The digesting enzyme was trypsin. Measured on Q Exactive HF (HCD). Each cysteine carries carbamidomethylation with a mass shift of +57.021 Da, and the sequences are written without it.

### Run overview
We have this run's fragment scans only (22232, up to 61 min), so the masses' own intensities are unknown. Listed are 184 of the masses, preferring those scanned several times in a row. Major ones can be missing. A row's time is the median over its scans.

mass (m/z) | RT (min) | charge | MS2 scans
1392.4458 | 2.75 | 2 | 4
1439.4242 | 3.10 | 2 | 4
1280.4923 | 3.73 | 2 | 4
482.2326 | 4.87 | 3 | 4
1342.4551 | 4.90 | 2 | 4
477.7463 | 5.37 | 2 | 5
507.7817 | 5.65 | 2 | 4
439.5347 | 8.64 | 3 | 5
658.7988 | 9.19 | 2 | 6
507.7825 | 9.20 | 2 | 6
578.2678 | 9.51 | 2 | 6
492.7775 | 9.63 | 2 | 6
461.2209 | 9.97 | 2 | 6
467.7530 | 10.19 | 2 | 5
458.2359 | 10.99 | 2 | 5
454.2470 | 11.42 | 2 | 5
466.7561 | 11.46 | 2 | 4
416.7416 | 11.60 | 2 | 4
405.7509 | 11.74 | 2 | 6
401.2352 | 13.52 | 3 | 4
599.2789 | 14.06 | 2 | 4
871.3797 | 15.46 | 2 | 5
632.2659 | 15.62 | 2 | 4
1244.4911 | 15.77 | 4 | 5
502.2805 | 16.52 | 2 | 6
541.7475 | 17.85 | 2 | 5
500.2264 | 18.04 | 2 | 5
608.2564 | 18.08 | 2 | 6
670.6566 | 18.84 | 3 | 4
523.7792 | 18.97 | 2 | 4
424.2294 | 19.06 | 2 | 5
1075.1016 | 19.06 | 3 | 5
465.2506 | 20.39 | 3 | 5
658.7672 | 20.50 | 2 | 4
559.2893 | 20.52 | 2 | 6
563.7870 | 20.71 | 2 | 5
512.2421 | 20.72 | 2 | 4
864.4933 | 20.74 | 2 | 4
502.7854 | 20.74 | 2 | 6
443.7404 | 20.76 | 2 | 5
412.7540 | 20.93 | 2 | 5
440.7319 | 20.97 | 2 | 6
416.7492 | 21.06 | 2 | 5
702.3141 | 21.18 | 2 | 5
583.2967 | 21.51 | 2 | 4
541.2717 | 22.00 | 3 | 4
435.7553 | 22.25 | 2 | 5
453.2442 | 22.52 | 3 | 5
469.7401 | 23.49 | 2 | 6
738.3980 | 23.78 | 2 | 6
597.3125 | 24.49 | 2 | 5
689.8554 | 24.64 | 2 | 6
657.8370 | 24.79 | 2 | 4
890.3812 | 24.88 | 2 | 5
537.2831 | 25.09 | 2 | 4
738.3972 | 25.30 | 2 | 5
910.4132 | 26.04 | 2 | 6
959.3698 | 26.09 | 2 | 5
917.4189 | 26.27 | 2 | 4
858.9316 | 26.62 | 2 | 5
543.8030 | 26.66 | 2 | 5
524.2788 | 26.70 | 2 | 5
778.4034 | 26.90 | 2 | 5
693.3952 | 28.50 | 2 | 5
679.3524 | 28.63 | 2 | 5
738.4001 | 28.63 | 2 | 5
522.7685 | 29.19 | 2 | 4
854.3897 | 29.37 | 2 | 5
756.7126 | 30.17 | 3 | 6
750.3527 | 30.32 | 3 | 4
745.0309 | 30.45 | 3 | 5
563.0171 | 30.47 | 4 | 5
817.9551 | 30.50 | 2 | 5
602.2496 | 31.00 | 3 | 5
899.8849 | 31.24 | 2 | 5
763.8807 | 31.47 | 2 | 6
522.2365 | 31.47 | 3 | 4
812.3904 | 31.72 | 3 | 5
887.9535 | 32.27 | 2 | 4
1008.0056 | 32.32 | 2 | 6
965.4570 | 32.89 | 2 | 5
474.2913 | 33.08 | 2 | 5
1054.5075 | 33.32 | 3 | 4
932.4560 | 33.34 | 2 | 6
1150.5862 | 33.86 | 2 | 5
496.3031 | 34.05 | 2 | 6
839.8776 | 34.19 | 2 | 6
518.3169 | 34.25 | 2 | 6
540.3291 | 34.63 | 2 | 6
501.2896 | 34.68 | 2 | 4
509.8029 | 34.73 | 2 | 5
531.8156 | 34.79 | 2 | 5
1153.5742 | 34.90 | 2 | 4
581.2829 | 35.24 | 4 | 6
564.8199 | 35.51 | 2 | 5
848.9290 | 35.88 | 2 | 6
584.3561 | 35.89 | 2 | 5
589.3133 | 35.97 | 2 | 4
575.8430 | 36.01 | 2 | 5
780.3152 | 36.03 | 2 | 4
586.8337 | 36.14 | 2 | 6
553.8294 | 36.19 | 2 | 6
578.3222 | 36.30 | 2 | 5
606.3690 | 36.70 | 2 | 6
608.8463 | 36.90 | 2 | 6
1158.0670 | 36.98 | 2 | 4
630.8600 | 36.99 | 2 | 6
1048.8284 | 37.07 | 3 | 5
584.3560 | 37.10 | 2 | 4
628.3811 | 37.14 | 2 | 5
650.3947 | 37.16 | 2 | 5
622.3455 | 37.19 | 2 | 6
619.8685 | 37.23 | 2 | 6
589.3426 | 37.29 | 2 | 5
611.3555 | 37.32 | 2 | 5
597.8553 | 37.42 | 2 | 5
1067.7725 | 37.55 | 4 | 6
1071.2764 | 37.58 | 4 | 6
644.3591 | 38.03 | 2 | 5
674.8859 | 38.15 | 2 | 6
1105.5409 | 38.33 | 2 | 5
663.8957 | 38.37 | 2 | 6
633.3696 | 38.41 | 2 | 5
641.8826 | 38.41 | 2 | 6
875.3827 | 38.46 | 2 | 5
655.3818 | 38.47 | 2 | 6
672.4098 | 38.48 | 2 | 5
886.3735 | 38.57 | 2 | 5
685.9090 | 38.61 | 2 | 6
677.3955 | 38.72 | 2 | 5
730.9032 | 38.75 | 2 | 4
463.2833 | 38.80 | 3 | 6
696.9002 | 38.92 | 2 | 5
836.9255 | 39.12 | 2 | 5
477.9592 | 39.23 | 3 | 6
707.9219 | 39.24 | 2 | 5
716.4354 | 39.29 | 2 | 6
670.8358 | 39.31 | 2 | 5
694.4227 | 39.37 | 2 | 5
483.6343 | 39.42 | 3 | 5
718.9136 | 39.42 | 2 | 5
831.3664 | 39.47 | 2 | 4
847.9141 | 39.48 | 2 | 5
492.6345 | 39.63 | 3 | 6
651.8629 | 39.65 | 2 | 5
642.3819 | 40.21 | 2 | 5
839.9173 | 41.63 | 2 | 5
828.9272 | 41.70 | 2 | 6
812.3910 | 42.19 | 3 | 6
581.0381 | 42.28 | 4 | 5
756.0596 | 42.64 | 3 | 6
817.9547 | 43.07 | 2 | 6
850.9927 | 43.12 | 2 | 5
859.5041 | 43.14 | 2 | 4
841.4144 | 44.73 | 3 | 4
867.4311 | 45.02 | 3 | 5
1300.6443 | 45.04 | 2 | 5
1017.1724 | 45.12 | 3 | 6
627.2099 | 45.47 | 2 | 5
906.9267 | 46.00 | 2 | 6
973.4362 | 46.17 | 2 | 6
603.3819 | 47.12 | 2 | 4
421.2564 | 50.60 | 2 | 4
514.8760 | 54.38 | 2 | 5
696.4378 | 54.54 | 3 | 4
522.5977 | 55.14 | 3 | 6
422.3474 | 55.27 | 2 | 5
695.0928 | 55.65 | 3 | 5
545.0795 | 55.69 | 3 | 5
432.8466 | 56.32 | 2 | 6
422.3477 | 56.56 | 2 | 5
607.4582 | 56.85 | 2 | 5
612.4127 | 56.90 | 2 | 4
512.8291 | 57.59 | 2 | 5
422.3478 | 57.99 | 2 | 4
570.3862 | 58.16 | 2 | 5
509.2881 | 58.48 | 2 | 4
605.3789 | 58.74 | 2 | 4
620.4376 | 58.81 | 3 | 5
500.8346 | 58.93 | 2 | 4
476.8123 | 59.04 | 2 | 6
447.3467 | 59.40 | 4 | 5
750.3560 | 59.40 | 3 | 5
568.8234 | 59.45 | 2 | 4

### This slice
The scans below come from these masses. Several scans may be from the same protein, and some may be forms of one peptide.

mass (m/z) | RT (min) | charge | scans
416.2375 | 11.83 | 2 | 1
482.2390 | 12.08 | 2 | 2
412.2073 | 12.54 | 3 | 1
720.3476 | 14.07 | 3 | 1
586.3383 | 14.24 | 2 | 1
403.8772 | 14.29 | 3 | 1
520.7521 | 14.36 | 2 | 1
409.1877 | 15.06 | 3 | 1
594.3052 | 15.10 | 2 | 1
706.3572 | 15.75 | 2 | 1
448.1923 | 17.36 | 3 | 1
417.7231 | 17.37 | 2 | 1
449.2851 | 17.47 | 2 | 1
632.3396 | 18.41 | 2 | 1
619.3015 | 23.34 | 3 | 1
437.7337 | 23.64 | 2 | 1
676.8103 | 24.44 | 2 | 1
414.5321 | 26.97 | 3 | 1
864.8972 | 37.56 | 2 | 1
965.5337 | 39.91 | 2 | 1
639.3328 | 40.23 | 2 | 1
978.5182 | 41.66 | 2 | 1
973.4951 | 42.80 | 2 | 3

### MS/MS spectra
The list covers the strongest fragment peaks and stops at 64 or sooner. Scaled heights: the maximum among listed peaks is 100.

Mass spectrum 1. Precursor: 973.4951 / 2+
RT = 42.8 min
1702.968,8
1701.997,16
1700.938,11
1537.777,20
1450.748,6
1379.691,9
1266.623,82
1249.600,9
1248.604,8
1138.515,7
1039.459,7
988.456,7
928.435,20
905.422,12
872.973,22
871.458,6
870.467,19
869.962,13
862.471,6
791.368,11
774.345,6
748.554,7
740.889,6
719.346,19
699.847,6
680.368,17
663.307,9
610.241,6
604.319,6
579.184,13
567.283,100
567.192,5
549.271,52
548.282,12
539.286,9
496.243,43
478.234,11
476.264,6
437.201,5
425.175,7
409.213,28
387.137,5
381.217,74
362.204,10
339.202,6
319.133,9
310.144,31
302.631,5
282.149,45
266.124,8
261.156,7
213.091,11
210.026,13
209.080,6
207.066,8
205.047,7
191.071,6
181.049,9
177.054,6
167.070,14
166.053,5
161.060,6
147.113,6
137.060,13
Assigned peaks: -
Proposed sequence: no reliable match

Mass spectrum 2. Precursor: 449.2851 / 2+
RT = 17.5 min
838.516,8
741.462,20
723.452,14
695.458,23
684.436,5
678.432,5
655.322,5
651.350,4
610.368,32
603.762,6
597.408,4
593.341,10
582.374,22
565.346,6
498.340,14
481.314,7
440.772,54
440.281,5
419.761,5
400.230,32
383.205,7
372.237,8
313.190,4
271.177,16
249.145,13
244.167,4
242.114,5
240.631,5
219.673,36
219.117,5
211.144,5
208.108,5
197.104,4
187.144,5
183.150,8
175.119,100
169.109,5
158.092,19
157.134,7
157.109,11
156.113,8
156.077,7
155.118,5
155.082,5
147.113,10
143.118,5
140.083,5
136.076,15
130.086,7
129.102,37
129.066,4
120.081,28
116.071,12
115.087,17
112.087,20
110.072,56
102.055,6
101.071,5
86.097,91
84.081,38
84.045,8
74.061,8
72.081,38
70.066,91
Assigned peaks:
* 175.119 = y1 +R
* 498.340 = y4 +PIL
* 597.408 = y5 +V
* 684.436 = y6 +S
* 741.462 = y7 +G
* 400.230 = b4
* 249.145 = b5^2+ +P
* 610.368 = b6 +I
* 723.452 = b7 +L
* 157.109 = y1-H2O
* 158.092 = y1-NH3
* 271.177 = y2-NH3
* 481.314 = y4-NH3
* 197.104 = b2-NH3
* 383.205 = b4-NH3
* 240.631 = b5-NH3^2+
* 593.341 = b6-NH3
* 372.237 = a4
* 582.374 = a6
* 695.458 = a7
* 440.281 = precursor-H2O^2+
* 440.772 = precursor-NH3^2+
* 183.150 = int(PI-CO)
* 211.144 = int(PI)
* 70.066 = imm. P
* 72.081 = imm. V
* 86.097 = imm. L/I
* 112.087 = imm. R-NH3
Proposed sequence: RGSVPILR
Estimated probability: 0.99

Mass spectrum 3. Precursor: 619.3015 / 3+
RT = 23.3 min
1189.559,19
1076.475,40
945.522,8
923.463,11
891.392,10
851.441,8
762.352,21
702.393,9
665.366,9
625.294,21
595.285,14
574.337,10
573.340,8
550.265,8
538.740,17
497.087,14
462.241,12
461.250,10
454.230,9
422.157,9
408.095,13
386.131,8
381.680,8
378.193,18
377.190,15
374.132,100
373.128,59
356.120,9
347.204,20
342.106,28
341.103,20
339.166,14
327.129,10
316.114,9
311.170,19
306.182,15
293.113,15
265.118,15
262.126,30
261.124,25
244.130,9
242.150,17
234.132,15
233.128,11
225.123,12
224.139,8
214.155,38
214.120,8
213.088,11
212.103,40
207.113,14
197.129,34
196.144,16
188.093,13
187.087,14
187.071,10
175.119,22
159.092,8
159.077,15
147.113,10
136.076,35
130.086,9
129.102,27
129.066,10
Assigned peaks:
* 175.119 = y1 +R
* 347.204 = y3 +TA
* 625.294 = y5 +YD
* 762.352 = y6 +H
* 381.680 = y6^2+
* 891.392 = y7 +E
* 1076.475 = y9 +GQ
* 538.740 = y9^2+
* 1189.559 = y10 +I
* 595.285 = y10^2+
* 242.150 = b2 +QL
* 454.230 = b4 +DP
* 224.139 = b2-H2O
* 225.123 = b2-NH3
* 339.166 = b3-H2O
* 550.265 = b5-H2O
* 214.155 = a2
* 311.170 = int(PNV)
* 327.129 = int(DPN)
* 136.076 = imm. Y
Proposed sequence: QLDPNVIGQEHYDTAR
Estimated probability: 0.99

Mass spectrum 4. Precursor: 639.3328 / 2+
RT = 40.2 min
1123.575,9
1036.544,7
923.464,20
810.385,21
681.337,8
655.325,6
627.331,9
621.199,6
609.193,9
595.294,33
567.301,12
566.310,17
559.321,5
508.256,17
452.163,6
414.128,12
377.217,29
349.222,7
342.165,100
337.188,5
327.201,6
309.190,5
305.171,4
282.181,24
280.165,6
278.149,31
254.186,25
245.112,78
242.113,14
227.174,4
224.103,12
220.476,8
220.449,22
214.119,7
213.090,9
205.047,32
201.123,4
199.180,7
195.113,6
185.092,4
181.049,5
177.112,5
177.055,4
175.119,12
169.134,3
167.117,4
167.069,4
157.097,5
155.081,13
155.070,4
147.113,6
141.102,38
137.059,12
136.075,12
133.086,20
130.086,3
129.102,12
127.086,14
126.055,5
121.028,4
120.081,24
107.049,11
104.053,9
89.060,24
Assigned peaks:
* 175.119 = y1 +R
* 566.310 = y4 +FIM
* 681.337 = y5 +D
* 810.385 = y6 +E
* 923.464 = y7 +L
* 1036.544 = y8 +L
* 1123.575 = y9 +S
* 155.081 = b2 +GP
* 242.113 = b3 +S
* 224.103 = b3-H2O
* 337.188 = b4-H2O
* 127.086 = a2
* 214.119 = a3
* 655.325 = int(PSLLED)
* 104.053 = imm. M
* 120.081 = imm. F
Proposed sequence: GPSLLEDFIMR
Estimated probability: 0.98

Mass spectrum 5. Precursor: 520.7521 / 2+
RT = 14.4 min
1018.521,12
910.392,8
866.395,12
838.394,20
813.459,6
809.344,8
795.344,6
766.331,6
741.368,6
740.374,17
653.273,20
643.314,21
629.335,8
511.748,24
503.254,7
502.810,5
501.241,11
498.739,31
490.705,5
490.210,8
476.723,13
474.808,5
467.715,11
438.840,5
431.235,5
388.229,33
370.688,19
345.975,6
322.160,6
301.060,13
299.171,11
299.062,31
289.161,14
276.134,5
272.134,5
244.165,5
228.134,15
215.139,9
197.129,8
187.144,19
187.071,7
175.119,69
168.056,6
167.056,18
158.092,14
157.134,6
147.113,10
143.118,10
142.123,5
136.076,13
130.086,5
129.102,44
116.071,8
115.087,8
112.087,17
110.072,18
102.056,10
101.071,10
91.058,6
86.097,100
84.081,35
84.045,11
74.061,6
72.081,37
Assigned peaks:
* 175.119 = y1 +R
* 388.229 = y4 +AAA
* 503.254 = y5 +D
* 215.139 = b2 +LT
* 653.273 = b6
* 795.344 = b8 +AA
* 866.395 = b9 +A
* 158.092 = y1-NH3
* 809.344 = y8-NH3
* 910.392 = y9-NH3
* 197.129 = b2-H2O
* 187.144 = a2
* 838.394 = a9
* 511.748 = precursor-H2O^2+
* 74.061 = imm. T
* 86.097 = imm. L/I
* 112.087 = imm. R-NH3
Proposed sequence: LTATEDAAAR, carrying a sodium ion in place of a proton (+21.982 Da) at an undetermined site
Estimated probability: 0.90

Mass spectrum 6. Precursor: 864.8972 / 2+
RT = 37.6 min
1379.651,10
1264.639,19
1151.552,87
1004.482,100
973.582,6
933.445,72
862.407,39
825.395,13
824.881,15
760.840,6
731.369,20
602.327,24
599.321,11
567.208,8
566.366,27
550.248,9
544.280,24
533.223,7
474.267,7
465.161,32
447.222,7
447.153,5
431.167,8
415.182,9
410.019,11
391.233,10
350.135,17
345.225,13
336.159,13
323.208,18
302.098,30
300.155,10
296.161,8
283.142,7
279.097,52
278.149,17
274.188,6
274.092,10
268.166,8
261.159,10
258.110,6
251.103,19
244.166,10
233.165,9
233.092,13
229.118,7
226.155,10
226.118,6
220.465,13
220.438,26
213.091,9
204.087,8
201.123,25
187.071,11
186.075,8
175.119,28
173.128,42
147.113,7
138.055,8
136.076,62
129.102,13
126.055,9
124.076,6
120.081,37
Assigned peaks:
* 175.119 = y1 +R
* 274.188 = y2 +V
* 345.225 = y3 +A
* 474.267 = y4 +E
* 602.327 = y5 +Q
* 731.369 = y6 +E
* 862.407 = y7 +M
* 933.445 = y8 +A
* 1004.482 = y9 +A
* 1151.552 = y10 +F
* 1264.639 = y11 +L
* 1379.651 = y12 +D
* 279.097 = b2 +YD
* 350.135 = b3 +A
* 465.161 = b4 +D
* 447.153 = b4-H2O
* 251.103 = a2
* 187.071 = int(DA)
* 201.123 = int(DL-CO)
* 229.118 = int(DL)
* 233.165 = int(LF-CO)
* 258.110 = int(EQ)
* 261.159 = int(LF)
* 300.155 = int(ADL)
* 302.098 = int(DAD)
* 415.182 = int(DADL)
* 447.222 = int(ADLF)
* 120.081 = imm. F
* 136.076 = imm. Y
Proposed sequence: YDADLFAAMEQEAVR
Estimated probability: 0.99

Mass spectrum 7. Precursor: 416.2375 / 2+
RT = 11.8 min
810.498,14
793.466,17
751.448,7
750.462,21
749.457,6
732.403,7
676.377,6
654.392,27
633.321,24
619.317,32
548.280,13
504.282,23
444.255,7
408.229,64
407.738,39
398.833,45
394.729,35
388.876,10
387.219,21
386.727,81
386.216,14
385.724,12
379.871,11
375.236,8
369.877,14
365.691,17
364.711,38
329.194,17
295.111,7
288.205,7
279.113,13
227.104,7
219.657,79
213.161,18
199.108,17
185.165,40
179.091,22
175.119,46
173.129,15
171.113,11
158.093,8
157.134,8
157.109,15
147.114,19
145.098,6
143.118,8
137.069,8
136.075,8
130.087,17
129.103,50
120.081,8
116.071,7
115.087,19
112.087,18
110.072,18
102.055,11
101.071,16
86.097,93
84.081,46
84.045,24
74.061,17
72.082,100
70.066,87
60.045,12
Assigned peaks:
* 147.114 = y1 +K
* 548.280 = y4 +TYH
* 619.317 = y5 +A
* 732.403 = y6 +I
* 213.161 = b2 +VI
* 129.103 = y1-H2O
* 130.087 = y1-NH3
* 185.165 = a2
* 72.082 = imm. V
* 74.061 = imm. T
* 84.081 = imm. K-NH3
* 86.097 = imm. L/I
* 110.072 = imm. H
* 136.075 = imm. Y
Proposed sequence: VIATYHK
Estimated probability: 0.45
Competing matches: VIAIHEK plus a sodium ion in place of a proton (+21.982 Da), site not determined, probability 0.15; something unlisted, probability 0.40
Different peptides fit this precursor.

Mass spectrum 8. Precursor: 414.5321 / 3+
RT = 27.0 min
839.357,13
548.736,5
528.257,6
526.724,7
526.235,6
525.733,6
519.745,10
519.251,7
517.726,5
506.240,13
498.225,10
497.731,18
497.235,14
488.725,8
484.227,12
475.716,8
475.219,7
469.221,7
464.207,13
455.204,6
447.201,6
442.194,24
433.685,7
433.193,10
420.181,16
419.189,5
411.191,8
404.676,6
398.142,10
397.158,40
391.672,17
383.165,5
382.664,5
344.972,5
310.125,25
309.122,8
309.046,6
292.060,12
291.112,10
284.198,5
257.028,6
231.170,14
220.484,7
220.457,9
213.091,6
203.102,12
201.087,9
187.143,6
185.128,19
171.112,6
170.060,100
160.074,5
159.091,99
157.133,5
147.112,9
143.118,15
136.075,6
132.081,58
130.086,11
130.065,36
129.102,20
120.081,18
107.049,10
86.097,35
Assigned peaks: -
Proposed sequence: unidentified

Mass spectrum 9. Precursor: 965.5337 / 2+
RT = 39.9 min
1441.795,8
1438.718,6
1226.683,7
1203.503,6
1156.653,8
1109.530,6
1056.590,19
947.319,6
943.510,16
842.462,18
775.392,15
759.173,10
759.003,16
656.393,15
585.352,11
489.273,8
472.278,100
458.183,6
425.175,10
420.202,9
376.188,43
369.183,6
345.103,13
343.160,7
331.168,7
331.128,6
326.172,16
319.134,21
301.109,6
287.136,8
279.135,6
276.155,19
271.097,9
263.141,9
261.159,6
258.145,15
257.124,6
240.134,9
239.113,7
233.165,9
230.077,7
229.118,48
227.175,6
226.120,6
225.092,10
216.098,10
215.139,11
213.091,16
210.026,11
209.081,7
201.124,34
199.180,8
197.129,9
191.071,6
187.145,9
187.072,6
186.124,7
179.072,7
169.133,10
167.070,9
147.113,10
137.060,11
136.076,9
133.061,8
Assigned peaks:
* 147.113 = y1 +K
* 276.155 = y2 +E
* 472.278 = y4 +PV
* 585.352 = y5 +L
* 656.393 = y6 +A
* 842.462 = y8 +GE
* 943.510 = y9 +T
* 1056.590 = y10 +L
* 1226.683 = y12 +AV
* 1441.795 = y14 +SQ
* 229.118 = b2 +DL
* 376.188 = b3 +F
* 489.273 = b4 +I
* 775.392 = b7 +SQA
* 258.145 = y2-H2O
* 201.124 = a2
* 169.133 = int(PV-CO)
* 187.072 = int(GE)
* 187.145 = int(LT-CO)
* 197.129 = int(PV)
* 215.139 = int(LT)
* 216.098 = int(SQ)
* 233.165 = int(LF-CO)
* 261.159 = int(LF)
* 287.136 = int(SQA)
* 326.172 = int(PVE)
Proposed sequence: DLFISQAVLTGEALPVEK
Estimated probability: 0.99

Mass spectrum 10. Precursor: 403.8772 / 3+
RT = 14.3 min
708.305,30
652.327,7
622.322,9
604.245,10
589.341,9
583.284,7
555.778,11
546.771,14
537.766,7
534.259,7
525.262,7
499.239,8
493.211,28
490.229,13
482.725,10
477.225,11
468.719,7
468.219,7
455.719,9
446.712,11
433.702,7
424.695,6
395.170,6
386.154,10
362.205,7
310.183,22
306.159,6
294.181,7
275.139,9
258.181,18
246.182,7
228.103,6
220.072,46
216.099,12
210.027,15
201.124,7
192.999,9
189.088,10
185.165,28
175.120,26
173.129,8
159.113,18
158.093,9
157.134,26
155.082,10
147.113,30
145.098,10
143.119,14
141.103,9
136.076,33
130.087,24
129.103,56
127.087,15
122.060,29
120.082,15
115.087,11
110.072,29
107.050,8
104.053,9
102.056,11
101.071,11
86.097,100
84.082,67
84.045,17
Assigned peaks:
* 147.113 = y1 +K
* 246.182 = y2 +V
* 455.719 = y8^2+
* 499.239 = y9^2+ +S
* 555.778 = y10^2+ +L
* 482.725 = b9^2+
* 129.103 = y1-H2O
* 130.087 = y1-NH3
* 446.712 = y8-H2O^2+
* 490.229 = y9-H2O^2+
* 546.771 = y10-H2O^2+
* 185.165 = a2
* 84.082 = imm. K-NH3
* 86.097 = imm. L/I
Proposed sequence: VLSPADKTNVK with a calcium ion in place of two protons (+37.947 Da); the site is not settled
Estimated probability: 0.90

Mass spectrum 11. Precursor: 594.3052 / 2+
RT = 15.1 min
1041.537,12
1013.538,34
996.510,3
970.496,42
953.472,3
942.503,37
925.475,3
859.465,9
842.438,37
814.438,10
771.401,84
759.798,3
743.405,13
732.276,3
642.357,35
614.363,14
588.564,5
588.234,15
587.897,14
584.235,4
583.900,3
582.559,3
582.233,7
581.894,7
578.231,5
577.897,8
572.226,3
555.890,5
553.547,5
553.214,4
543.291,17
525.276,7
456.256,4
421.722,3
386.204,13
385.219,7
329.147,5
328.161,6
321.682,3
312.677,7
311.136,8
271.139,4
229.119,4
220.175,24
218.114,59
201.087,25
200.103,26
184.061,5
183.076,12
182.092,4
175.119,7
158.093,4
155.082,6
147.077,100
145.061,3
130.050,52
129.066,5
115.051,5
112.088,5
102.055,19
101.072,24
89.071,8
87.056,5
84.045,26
Assigned peaks:
* 147.077 = y1 +Q
* 218.114 = y2 +A
* 385.219 = b3 +RVE
* 456.256 = b4 +A
* 543.291 = b5 +S
* 642.357 = b6 +V
* 321.682 = b6^2+
* 771.401 = b7 +E
* 386.204 = b7^2+
* 842.438 = b8 +A
* 421.722 = b8^2+
* 970.496 = b9 +Q
* 1041.537 = b10 +A
* 129.066 = y1-H2O
* 130.050 = y1-NH3
* 200.103 = y2-H2O
* 201.087 = y2-NH3
* 328.161 = y3-H2O
* 329.147 = y3-NH3
* 525.276 = b5-H2O
* 312.677 = b6-H2O^2+
* 953.472 = b9-NH3
* 614.363 = a6
* 743.405 = a7
* 814.438 = a8
* 942.503 = a9
* 1013.538 = a10
* 229.119 = int(VE)
* 271.139 = int(AQA)
* 84.045 = imm. E-H2O
* 101.072 = imm. Q
* 102.055 = imm. E
* 112.088 = imm. R-NH3
Proposed sequence: RVEASVEAQAQ
Estimated probability: 0.99

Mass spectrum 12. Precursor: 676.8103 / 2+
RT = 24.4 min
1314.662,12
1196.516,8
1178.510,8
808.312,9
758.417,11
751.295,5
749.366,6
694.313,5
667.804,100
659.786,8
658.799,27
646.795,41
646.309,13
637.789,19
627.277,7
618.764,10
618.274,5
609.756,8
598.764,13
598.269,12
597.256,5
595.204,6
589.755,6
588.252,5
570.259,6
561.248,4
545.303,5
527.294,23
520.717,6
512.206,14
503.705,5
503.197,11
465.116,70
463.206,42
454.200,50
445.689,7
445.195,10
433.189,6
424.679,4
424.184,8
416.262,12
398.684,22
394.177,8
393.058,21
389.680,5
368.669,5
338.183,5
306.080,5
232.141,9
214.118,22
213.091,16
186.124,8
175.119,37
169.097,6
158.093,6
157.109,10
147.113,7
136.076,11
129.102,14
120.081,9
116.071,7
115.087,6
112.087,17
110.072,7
Assigned peaks:
* 175.119 = y1 +R
* 232.141 = y2 +G
* 416.262 = y4 +AL
* 545.303 = y5 +E
* 758.417 = y8 +VGG
* 463.206 = y9^2+ +E(ca)
* 520.717 = y10^2+ +D
* 570.259 = y11^2+ +V
* 627.277 = y12^2+ +N
* 214.118 = b2 +VN
* 595.204 = b5 +VDE(ca)
* 751.295 = b7 +VG
* 808.312 = b8 +G
* 1178.510 = b12
* 157.109 = y1-H2O
* 158.093 = y1-NH3
* 527.294 = y5-H2O
* 454.200 = y9-H2O^2+
* 512.206 = y10-NH3^2+
* 561.248 = y11-H2O^2+
* 618.274 = y12-H2O^2+
* 618.764 = y12-NH3^2+
* 186.124 = a2
* 667.804 = precursor-H2O^2+
* 112.087 = imm. R-NH3
Proposed sequence: VNVDEVGGEALGR with a calcium ion in place of two protons (+37.947 Da); the site is not settled
Estimated probability: 0.90

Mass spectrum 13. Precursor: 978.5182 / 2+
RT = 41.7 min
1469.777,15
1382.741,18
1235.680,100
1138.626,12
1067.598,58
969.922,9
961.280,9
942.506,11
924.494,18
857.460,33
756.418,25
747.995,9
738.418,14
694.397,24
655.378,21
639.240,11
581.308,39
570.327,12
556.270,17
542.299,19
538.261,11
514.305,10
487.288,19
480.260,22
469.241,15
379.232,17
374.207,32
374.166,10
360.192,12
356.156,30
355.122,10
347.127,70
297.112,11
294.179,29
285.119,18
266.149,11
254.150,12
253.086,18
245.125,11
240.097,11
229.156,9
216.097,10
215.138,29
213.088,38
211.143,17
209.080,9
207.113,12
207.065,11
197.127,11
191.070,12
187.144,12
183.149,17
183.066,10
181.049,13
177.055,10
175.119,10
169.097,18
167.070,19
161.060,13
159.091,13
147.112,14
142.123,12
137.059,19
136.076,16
Assigned peaks:
* 147.112 = y1 +K
* 294.179 = y2 +F
* 480.260 = y3 +W
* 581.308 = y4 +T
* 694.397 = y5 +L
* 857.460 = y6 +Y
* 1067.598 = y8 +PI
* 1138.626 = y9 +A
* 1235.680 = y10 +P
* 1382.741 = y11 +F
* 1469.777 = y12 +S
* 215.138 = b2 +LT
* 197.127 = b2-H2O
* 254.150 = b3-H2O
* 469.241 = b6-H2O
* 556.270 = b7-H2O
* 187.144 = a2
* 169.097 = int(PA)
* 183.149 = int(PI-CO)
* 211.143 = int(PI)
* 216.097 = int(SGA)
* 266.149 = int(PAP)
* 374.207 = int(PIY)
* 379.232 = int(PAPI)
* 487.288 = int(PIYL)
* 542.299 = int(PAPIY)
* 655.378 = int(PAPIYL)
* 136.076 = imm. Y
* 159.091 = imm. W
Proposed sequence: LTGSGASFPAPIYLTWFK
Estimated probability: 0.99

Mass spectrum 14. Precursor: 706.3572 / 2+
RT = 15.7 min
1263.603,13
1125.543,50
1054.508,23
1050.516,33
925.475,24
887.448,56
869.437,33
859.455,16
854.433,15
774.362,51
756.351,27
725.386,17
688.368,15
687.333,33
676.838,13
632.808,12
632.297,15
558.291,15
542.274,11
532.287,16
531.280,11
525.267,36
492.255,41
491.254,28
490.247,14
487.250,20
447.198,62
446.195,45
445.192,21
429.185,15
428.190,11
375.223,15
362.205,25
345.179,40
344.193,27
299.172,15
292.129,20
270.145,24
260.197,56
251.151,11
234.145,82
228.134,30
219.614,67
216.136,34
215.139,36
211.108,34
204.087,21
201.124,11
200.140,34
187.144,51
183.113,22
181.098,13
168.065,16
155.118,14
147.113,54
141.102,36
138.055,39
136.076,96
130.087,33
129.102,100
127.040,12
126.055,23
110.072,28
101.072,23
Assigned peaks: -
Proposed sequence: not identified

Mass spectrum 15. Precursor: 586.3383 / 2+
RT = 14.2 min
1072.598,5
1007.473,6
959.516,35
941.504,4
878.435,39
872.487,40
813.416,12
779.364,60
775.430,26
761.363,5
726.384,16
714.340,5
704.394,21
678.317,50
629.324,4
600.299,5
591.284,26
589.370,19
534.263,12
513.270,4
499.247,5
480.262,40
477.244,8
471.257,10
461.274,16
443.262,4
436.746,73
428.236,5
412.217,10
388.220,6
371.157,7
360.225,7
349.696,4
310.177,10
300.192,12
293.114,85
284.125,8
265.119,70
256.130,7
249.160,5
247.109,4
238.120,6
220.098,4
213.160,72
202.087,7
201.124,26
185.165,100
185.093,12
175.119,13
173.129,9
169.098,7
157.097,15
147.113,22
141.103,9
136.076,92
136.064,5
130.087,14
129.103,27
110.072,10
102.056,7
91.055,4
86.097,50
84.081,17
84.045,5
Against scan 10, the neutral mass is about 37.95 Da lighter. Recurring here: scan 10's y1. Moved by the same mass, divided by the ion's charge: that scan's y8^2+ to 436.746, y9^2+ to 480.262.
Assigned peaks:
* 147.113 = y1 +K
* 360.225 = y3 +NV
* 461.274 = y4 +T
* 589.370 = y5 +K
* 704.394 = y6 +D
* 775.430 = y7 +A
* 388.220 = y7^2+
* 872.487 = y8 +P
* 436.746 = y8^2+
* 959.516 = y9 +S
* 480.262 = y9^2+
* 1072.598 = y10 +L
* 213.160 = b2 +VL
* 300.192 = b3 +S
* 129.103 = y1-H2O
* 130.087 = y1-NH3
* 443.262 = y4-H2O
* 428.236 = y8-NH3^2+
* 941.504 = y9-H2O
* 471.257 = y9-H2O^2+
* 185.165 = a2
* 141.103 = int(PA-CO)
* 157.097 = int(SP-CO)
* 169.098 = int(PA)
* 173.129 = int(LS-CO)
* 185.093 = int(SP)
* 201.124 = int(LS)
* 238.120 = int(SPA-H2O)
* 256.130 = int(SPA)
* 284.125 = int(PAD)
* 371.157 = int(SPAD)
* 412.217 = int(PADK)
* 513.270 = int(PADKT)
* 84.081 = imm. K-NH3
* 86.097 = imm. L/I
Proposed sequence: VLSPADKTNVK
Estimated probability: 0.99

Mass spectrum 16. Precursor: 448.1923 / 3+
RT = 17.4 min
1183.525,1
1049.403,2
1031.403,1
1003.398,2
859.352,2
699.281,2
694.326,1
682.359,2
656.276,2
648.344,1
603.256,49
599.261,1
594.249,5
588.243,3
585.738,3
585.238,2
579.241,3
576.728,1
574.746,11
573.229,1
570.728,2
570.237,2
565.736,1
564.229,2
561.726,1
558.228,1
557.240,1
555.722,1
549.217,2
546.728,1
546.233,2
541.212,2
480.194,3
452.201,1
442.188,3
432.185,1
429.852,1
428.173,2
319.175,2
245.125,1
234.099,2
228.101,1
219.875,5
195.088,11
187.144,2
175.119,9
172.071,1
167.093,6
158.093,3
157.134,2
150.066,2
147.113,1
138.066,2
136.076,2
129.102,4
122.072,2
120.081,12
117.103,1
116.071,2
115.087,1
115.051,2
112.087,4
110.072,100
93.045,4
Assigned peaks: -
Proposed sequence: unidentified

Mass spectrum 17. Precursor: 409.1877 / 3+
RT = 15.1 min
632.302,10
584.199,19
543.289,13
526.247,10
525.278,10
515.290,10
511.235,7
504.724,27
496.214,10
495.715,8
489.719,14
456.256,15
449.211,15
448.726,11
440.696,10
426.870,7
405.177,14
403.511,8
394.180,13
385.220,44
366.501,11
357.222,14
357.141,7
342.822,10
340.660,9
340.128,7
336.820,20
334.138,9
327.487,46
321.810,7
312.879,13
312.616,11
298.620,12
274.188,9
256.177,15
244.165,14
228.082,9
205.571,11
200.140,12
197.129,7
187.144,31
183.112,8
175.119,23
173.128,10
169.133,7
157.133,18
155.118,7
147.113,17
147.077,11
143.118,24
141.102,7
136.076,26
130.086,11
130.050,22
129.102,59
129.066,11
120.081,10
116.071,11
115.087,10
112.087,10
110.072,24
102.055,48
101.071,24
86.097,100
Against scan 11, the neutral mass is about 37.95 Da heavier. Shared peaks include that scan's b3, b4, b5 and y1. Shifted by that mass, divided by the ion's charge: that scan's b7^2+ to 405.177, b8^2+ to 440.696.
Assigned peaks:
* 147.077 = y1 +Q
* 584.199 = y5
* 256.177 = b2 +RV
* 385.220 = b3 +E
* 456.256 = b4 +A
* 543.289 = b5 +S
* 405.177 = b7^2+ +VE(ca)
* 440.696 = b8^2+ +A
* 504.724 = b9^2+ +Q
* 129.066 = y1-H2O
* 130.050 = y1-NH3
* 120.081 = b2-NH3^2+
* 525.278 = b5-H2O
* 495.715 = b9-H2O^2+
* 496.214 = b9-NH3^2+
* 357.222 = a3
* 515.290 = a5
* 403.511 = precursor-NH3^3+
* 101.071 = imm. Q
* 102.055 = imm. E
* 112.087 = imm. R-NH3
Proposed sequence: RVEASVEAQAQ plus a calcium ion in place of two protons (+37.947 Da), site not determined
Estimated probability: 0.90

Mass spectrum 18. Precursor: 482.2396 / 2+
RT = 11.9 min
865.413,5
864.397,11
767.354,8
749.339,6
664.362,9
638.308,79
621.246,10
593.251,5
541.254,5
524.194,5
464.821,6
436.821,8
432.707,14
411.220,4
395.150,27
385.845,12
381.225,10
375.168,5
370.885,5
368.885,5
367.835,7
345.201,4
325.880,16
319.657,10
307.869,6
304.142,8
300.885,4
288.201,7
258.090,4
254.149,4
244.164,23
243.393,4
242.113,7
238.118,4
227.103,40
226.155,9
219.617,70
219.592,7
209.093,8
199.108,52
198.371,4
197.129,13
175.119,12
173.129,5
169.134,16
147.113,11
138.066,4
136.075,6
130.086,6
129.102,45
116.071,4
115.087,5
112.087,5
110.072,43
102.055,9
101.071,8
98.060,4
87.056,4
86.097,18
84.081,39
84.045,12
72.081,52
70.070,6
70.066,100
Assigned peaks:
* 147.113 = y1 +K
* 244.164 = y2 +P
* 381.225 = y3 +H
* 541.254 = y4 +C
* 638.308 = y5 +P
* 319.657 = y5^2+
* 767.354 = y6 +E
* 864.397 = y7 +P
* 432.707 = y7^2+
* 197.129 = b2 +VP
* 129.102 = y1-H2O
* 130.086 = y1-NH3
* 226.155 = y2-H2O
* 749.339 = y6-H2O
* 169.134 = a2
* 199.108 = int(PE-CO)
* 209.093 = int(PE-H2O)
* 227.103 = int(PE)
* 258.090 = int(PC)
* 395.150 = int(PCH)
* 524.194 = int(EPCH)
* 621.246 = int(PEPCH)
* 70.066 = imm. P
* 72.081 = imm. V
* 84.045 = imm. E-H2O
* 84.081 = imm. K-NH3
* 102.055 = imm. E
* 110.072 = imm. H
Proposed sequence: VPEPCHPK
Estimated probability: 0.99

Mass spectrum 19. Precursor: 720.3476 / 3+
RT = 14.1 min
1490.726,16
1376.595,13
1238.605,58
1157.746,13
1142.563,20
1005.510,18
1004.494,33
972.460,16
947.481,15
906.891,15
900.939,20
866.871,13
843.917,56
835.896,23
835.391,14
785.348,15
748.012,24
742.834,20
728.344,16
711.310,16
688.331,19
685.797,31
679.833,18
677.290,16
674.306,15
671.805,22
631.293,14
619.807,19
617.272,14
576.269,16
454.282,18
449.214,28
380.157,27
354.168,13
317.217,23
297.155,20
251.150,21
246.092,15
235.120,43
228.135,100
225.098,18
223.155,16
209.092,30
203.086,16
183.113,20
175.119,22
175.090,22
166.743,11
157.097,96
Assigned peaks:
* 175.119 = y1 +R
* 947.481 = y10
* 1004.494 = y11 +G
* 1238.605 = y13 +PH
* 619.807 = y13^2+
* 688.331 = y14^2+ +H
* 843.917 = y17^2+ +PVD
* 900.939 = y18^2+ +N
* 157.097 = b2 +GV
* 228.135 = b3 +A
* 679.833 = y14-NH3^2+
* 835.391 = y17-NH3^2+
* 449.214 = int(PVDH)
* 835.896 = y17-NH3^2+ isotope
Proposed sequence: GVAMNPVDHPHGGGE(me)GRTSGGR
Estimated probability: 0.20
Competing matches: GVAMNPVDHPHGGGEGR(me)TSGGR, probability 0.15; something unlisted, probability 0.65
The fragments leave the site open.

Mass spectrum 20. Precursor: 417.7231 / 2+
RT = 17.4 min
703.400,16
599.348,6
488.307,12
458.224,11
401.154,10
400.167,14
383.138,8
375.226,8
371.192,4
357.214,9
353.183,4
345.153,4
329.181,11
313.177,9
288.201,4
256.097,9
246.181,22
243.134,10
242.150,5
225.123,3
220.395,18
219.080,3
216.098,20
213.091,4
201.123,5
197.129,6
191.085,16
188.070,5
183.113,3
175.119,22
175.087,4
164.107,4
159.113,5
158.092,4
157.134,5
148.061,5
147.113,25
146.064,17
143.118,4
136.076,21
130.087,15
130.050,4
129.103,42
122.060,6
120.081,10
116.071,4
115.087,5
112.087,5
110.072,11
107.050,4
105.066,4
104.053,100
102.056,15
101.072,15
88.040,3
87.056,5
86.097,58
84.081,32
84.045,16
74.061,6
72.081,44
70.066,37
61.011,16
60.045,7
Assigned peaks:
* 147.113 = y1 +K
* 246.181 = y2 +V
* 375.226 = y3 +E
* 488.307 = y4 +L
* 703.400 = y6 +SQ
* 219.080 = b2 +MS
* 129.103 = y1-H2O
* 130.087 = y1-NH3
* 357.214 = y3-H2O
* 191.085 = a2
* 329.181 = int(SQL)
* 353.183 = int(QLE-H2O)
* 371.192 = int(QLE)
* 458.224 = int(SQLE)
* 60.045 = imm. S
* 72.081 = imm. V
* 84.045 = imm. E-H2O
* 84.081 = imm. K-NH3
* 86.097 = imm. L/I
* 101.072 = imm. Q
* 102.056 = imm. E
* 104.053 = imm. M
Proposed sequence: MSQLEVK
Estimated probability: 0.90

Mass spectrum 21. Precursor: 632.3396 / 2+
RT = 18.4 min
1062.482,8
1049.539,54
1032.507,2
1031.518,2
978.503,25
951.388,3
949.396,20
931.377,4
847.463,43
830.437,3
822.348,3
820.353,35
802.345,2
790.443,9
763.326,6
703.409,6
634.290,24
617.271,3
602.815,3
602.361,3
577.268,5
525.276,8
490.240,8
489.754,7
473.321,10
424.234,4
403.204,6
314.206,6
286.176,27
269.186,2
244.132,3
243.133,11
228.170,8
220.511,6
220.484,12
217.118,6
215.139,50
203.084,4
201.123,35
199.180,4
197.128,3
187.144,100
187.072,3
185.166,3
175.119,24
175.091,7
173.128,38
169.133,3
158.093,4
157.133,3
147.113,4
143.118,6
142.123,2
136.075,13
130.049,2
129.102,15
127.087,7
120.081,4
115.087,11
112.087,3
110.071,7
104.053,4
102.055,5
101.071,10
Assigned peaks:
* 175.119 = y1 +R
* 473.321 = y4 +GLK
* 602.361 = y5 +E
* 703.409 = y6 +T
* 790.443 = y7 +S
* 847.463 = y8 +G
* 424.234 = y8^2+
* 978.503 = y9 +M
* 489.754 = y9^2+
* 1049.539 = y10 +A
* 525.276 = y10^2+
* 215.139 = b2 +TI
* 286.176 = b3 +A
* 158.093 = y1-NH3
* 830.437 = y8-NH3
* 1032.507 = y10-NH3
* 197.128 = b2-H2O
* 187.144 = a2
* 175.091 = int(AM-CO)
* 187.072 = int(EG)
* 203.084 = int(AM)
* 102.055 = imm. E
* 104.053 = imm. M
* 112.087 = imm. R-NH3
Proposed sequence: TIAMGSTEGLKR
Estimated probability: 0.99
Probable co-eluting peptide: SLLEGEGSSGGGGR (2+), giving b2 201.123, b3 314.206, y5 403.204, y7 577.268, y8 634.290, y9 763.326, y10 820.353, y11 949.396, y12 1062.482

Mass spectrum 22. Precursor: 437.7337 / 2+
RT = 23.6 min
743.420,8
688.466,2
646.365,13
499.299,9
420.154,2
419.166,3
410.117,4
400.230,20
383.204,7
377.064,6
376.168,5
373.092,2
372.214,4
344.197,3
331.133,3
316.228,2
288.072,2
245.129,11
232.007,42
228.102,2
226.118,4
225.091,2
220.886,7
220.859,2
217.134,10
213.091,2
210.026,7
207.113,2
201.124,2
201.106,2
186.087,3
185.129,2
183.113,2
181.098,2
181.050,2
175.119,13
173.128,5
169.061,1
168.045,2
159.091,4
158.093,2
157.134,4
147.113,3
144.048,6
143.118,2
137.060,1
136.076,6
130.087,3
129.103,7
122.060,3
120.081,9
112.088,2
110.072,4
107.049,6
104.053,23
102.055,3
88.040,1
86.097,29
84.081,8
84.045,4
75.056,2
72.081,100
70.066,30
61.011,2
Assigned peaks:
* 175.119 = y1 +R
* 400.230 = y3 +PQ
* 499.299 = y4 +V
* 646.365 = y5 +F
* 743.420 = y6 +P
* 372.214 = y6^2+
* 376.168 = b3 +MPF
* 158.093 = y1-NH3
* 383.204 = y3-NH3
* 201.106 = a2
* 217.134 = int(PF-CO)
* 226.118 = int(PQ)
* 245.129 = int(PF)
* 344.197 = int(PFV)
* 70.066 = imm. P
* 72.081 = imm. V
* 84.045 = imm. Q-NH3
* 104.053 = imm. M
* 112.088 = imm. R-NH3
* 120.081 = imm. F
Proposed sequence: MPFVPQR
Estimated probability: 0.98

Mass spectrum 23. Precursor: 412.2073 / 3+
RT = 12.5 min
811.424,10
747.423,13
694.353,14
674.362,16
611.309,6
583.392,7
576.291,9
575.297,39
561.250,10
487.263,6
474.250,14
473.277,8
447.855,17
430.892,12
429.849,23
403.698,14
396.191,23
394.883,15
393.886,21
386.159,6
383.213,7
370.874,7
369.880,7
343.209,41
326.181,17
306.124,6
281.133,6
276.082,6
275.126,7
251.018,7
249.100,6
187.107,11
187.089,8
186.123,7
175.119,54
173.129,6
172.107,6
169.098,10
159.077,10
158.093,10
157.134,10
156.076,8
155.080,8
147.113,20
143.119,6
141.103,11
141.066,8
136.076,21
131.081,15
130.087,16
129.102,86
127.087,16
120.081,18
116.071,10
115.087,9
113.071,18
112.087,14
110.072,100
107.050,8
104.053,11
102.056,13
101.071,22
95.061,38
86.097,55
Assigned peaks:
* 175.119 = y1 +R
* 343.209 = y3 +PA
* 172.107 = y3^2+
* 474.250 = y4 +M
* 575.297 = y5 +T
* 674.362 = y6 +V
* 811.424 = y7 +H
* 159.077 = b2 +GT
* 561.250 = b5 +QHH
* 281.133 = b5^2+
* 158.093 = y1-NH3
* 326.181 = y3-NH3
* 141.066 = b2-H2O
* 131.081 = a2
* 101.071 = imm. Q
* 104.053 = imm. M
* 110.072 = imm. H
* 112.087 = imm. R-NH3
Proposed sequence: GTQHHVTMPAR
Estimated probability: 0.99

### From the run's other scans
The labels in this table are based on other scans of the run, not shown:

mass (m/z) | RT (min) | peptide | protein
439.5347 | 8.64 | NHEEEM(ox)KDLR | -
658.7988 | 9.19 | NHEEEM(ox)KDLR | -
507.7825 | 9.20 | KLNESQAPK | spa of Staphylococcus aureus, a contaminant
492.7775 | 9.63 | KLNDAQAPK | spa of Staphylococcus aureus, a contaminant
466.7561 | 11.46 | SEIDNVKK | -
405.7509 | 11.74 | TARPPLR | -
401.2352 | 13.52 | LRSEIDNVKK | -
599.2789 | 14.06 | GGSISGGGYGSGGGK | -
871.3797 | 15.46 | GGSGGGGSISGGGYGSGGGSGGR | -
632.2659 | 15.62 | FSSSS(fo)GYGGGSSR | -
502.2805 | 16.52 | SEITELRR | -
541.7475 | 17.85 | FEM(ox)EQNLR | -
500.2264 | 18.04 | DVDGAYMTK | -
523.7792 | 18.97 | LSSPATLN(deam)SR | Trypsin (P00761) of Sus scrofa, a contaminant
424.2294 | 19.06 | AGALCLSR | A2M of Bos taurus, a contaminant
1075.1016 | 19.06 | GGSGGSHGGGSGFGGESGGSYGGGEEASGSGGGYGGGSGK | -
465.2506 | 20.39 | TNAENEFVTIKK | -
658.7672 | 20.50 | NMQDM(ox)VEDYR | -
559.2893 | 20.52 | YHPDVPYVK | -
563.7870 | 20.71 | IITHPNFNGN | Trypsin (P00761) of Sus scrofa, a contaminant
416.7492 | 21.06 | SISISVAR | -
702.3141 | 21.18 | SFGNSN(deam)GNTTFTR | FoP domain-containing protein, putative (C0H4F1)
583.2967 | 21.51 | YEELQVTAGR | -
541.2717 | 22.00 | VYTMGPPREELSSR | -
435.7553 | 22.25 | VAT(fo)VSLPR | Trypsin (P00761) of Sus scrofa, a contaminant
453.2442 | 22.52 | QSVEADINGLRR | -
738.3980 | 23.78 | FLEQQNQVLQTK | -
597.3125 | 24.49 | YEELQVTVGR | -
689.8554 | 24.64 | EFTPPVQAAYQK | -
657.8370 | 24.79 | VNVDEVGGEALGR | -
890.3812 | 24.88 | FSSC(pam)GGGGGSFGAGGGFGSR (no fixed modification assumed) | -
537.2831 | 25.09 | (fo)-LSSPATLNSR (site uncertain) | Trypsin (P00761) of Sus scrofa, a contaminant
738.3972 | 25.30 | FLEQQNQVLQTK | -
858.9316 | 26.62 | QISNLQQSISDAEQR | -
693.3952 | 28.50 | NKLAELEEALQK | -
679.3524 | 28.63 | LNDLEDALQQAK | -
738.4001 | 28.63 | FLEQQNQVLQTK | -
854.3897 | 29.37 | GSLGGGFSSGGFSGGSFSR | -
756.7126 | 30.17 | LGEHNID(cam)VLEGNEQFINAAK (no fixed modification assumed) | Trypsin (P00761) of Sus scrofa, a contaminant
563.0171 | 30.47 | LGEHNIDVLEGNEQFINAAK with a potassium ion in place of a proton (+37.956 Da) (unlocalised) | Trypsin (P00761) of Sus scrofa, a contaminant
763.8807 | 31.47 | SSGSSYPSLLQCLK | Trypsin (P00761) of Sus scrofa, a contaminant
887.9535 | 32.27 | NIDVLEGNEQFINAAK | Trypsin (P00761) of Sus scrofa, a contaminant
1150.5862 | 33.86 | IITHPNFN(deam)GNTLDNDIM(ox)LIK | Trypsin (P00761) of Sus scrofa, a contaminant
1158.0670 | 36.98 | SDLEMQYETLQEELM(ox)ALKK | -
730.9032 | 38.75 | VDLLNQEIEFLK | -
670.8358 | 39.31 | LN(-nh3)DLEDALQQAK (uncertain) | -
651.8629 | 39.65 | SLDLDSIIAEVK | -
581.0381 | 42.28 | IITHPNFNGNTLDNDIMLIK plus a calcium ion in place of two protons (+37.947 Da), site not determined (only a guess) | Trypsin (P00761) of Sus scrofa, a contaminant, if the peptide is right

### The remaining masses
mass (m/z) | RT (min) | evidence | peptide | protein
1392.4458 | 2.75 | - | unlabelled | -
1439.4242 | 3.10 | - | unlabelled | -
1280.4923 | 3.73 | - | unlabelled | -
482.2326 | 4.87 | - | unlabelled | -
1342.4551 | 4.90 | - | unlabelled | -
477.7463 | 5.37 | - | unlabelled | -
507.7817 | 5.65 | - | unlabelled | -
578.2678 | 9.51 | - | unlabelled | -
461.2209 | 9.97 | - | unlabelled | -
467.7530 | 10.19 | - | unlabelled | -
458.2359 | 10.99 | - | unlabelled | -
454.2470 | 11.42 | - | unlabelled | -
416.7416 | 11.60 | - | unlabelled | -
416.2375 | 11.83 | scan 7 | VIATYHK (only a guess) | -
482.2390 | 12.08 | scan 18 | VPEPCHPK | -
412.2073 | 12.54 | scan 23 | GTQHHVTMPAR | -
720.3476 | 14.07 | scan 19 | GVAMNPVDHPHGGGE(me)GRTSGGR (only a guess) | -
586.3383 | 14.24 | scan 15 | VLSPADKTNVK | -
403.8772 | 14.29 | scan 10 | VLSPADKTNVK with a calcium ion in place of two protons (+37.947 Da); the site is not settled | -
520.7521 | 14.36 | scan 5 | LTATEDAAAR and a sodium ion in place of a proton (+21.982 Da), position not fixed by the fragments | -
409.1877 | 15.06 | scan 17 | RVEASVEAQAQ and a calcium ion in place of two protons (+37.947 Da), position not fixed by the fragments | -
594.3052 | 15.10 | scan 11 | RVEASVEAQAQ | -
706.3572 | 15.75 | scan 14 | unlabelled | -
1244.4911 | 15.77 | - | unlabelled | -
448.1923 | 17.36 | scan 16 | unlabelled | -
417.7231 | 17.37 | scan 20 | MSQLEVK | -
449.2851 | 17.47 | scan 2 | RGSVPILR | -
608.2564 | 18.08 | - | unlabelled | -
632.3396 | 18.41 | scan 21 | TIAMGSTEGLKR | -
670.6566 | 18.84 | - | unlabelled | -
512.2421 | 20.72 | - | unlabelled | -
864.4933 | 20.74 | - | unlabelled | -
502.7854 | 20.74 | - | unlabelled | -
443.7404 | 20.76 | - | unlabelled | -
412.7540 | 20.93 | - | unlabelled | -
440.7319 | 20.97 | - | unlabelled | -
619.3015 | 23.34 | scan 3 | QLDPNVIGQEHYDTAR | -
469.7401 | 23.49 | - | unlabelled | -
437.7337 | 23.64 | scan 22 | MPFVPQR | -
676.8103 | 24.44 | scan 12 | VNVDEVGGEALGR + a calcium ion in place of two protons (+37.947 Da) (site open) | -
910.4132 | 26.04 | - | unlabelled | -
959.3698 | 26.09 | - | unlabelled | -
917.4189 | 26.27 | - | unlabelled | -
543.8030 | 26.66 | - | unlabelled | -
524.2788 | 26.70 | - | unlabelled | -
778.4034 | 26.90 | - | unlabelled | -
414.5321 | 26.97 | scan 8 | unlabelled | -
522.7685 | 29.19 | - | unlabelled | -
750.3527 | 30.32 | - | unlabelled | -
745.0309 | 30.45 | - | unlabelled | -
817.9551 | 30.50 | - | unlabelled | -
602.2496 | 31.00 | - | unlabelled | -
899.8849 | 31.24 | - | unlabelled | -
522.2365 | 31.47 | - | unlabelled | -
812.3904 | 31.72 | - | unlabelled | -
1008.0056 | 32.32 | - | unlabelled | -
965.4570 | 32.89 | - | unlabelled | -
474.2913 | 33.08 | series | likely a PEG-type polymer or detergent, one of a series with steps of C2H4O | -
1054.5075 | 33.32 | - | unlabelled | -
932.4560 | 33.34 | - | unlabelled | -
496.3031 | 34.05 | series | likely a PEG-type polymer or detergent, one of a series with steps of C2H4O | -
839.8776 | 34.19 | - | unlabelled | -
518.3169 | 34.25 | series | likely a PEG-type polymer or detergent, one of a series with steps of C2H4O | -
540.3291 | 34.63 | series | likely a PEG-type polymer or detergent, one of a series with steps of C2H4O | -
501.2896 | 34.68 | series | likely a PEG-type polymer or detergent, one of a series with steps of C2H4O | -
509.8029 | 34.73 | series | likely a PEG-type polymer or detergent, one of a series with steps of C2H4O | -
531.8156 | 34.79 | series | likely a PEG-type polymer or detergent, one of a series with steps of C2H4O | -
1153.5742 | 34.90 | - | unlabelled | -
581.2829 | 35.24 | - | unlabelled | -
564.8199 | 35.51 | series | likely a PEG-type polymer or detergent, one of a series with steps of C2H4O | -
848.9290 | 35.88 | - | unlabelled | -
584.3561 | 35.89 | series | likely a PEG-type polymer or detergent, one of a series with steps of C2H4O | -
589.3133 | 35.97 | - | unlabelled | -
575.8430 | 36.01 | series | likely a PEG-type polymer or detergent, one of a series with steps of C2H4O | -
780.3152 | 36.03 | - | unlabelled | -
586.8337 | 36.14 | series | likely a PEG-type polymer or detergent, one of a series with steps of C2H4O | -
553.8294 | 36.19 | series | likely a PEG-type polymer or detergent, one of a series with steps of C2H4O | -
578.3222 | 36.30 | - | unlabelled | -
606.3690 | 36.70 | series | likely a PEG-type polymer or detergent, one of a series with steps of C2H4O | -
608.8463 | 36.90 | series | likely a PEG-type polymer or detergent, one of a series with steps of C2H4O | -
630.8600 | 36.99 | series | likely a PEG-type polymer or detergent, one of a series with steps of C2H4O | -
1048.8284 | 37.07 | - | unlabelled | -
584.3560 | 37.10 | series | likely a PEG-type polymer or detergent, one of a series with steps of C2H4O | -
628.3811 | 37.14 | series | likely a PEG-type polymer or detergent, one of a series with steps of C2H4O | -
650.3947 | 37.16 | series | likely a PEG-type polymer or detergent, one of a series with steps of C2H4O | -
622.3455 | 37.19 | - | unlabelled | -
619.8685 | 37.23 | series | likely a PEG-type polymer or detergent, one of a series with steps of C2H4O | -
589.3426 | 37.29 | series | likely a PEG-type polymer or detergent, one of a series with steps of C2H4O | -
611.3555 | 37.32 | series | likely a PEG-type polymer or detergent, one of a series with steps of C2H4O | -
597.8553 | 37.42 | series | likely a PEG-type polymer or detergent, one of a series with steps of C2H4O | -
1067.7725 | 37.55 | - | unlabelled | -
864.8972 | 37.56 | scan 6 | YDADLFAAMEQEAVR | -
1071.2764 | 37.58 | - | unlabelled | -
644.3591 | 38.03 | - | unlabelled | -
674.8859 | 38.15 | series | likely a PEG-type polymer or detergent, one of a series with steps of C2H4O | -
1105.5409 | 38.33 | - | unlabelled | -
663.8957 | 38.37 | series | likely a PEG-type polymer or detergent, one of a series with steps of C2H4O | -
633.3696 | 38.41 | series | likely a PEG-type polymer or detergent, one of a series with steps of C2H4O | -
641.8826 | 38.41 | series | likely a PEG-type polymer or detergent, one of a series with steps of C2H4O | -
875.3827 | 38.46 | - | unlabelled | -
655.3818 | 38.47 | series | likely a PEG-type polymer or detergent, one of a series with steps of C2H4O | -
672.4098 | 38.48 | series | likely a PEG-type polymer or detergent, one of a series with steps of C2H4O | -
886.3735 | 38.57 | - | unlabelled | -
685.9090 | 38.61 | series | likely a PEG-type polymer or detergent, one of a series with steps of C2H4O | -
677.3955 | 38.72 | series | likely a PEG-type polymer or detergent, one of a series with steps of C2H4O | -
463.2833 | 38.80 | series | likely a PEG-type polymer or detergent, one of a series with steps of C2H4O | -
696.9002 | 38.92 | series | likely a PEG-type polymer or detergent, one of a series with steps of C2H4O | -
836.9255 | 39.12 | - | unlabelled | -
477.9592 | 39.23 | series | likely a PEG-type polymer or detergent, one of a series with steps of C2H4O | -
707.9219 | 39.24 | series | likely a PEG-type polymer or detergent, one of a series with steps of C2H4O | -
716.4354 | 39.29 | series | likely a PEG-type polymer or detergent, one of a series with steps of C2H4O | -
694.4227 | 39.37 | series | likely a PEG-type polymer or detergent, one of a series with steps of C2H4O | -
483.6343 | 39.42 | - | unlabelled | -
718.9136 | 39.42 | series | likely a PEG-type polymer or detergent, one of a series with steps of C2H4O | -
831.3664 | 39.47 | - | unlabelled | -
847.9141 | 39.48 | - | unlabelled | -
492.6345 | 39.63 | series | likely a PEG-type polymer or detergent, one of a series with steps of C2H4O | -
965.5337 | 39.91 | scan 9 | DLFISQAVLTGEALPVEK | -
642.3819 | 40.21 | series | likely a PEG-type polymer or detergent, one of a series with steps of C2H4O | -
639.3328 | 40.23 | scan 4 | GPSLLEDFIMR | -
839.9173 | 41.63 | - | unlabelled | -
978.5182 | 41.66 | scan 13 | LTGSGASFPAPIYLTWFK | -
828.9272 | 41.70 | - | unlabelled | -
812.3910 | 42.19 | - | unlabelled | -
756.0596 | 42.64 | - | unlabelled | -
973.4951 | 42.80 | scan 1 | unlabelled | -
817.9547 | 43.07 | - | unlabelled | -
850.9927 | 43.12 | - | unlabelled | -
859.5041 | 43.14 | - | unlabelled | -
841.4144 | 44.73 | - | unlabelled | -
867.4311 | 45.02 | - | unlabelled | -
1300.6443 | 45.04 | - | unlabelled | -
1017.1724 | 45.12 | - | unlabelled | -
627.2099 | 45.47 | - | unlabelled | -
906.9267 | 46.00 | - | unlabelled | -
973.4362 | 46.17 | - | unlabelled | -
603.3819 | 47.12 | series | likely a PEG-type polymer or detergent, one of a series with steps of C2H4O | -
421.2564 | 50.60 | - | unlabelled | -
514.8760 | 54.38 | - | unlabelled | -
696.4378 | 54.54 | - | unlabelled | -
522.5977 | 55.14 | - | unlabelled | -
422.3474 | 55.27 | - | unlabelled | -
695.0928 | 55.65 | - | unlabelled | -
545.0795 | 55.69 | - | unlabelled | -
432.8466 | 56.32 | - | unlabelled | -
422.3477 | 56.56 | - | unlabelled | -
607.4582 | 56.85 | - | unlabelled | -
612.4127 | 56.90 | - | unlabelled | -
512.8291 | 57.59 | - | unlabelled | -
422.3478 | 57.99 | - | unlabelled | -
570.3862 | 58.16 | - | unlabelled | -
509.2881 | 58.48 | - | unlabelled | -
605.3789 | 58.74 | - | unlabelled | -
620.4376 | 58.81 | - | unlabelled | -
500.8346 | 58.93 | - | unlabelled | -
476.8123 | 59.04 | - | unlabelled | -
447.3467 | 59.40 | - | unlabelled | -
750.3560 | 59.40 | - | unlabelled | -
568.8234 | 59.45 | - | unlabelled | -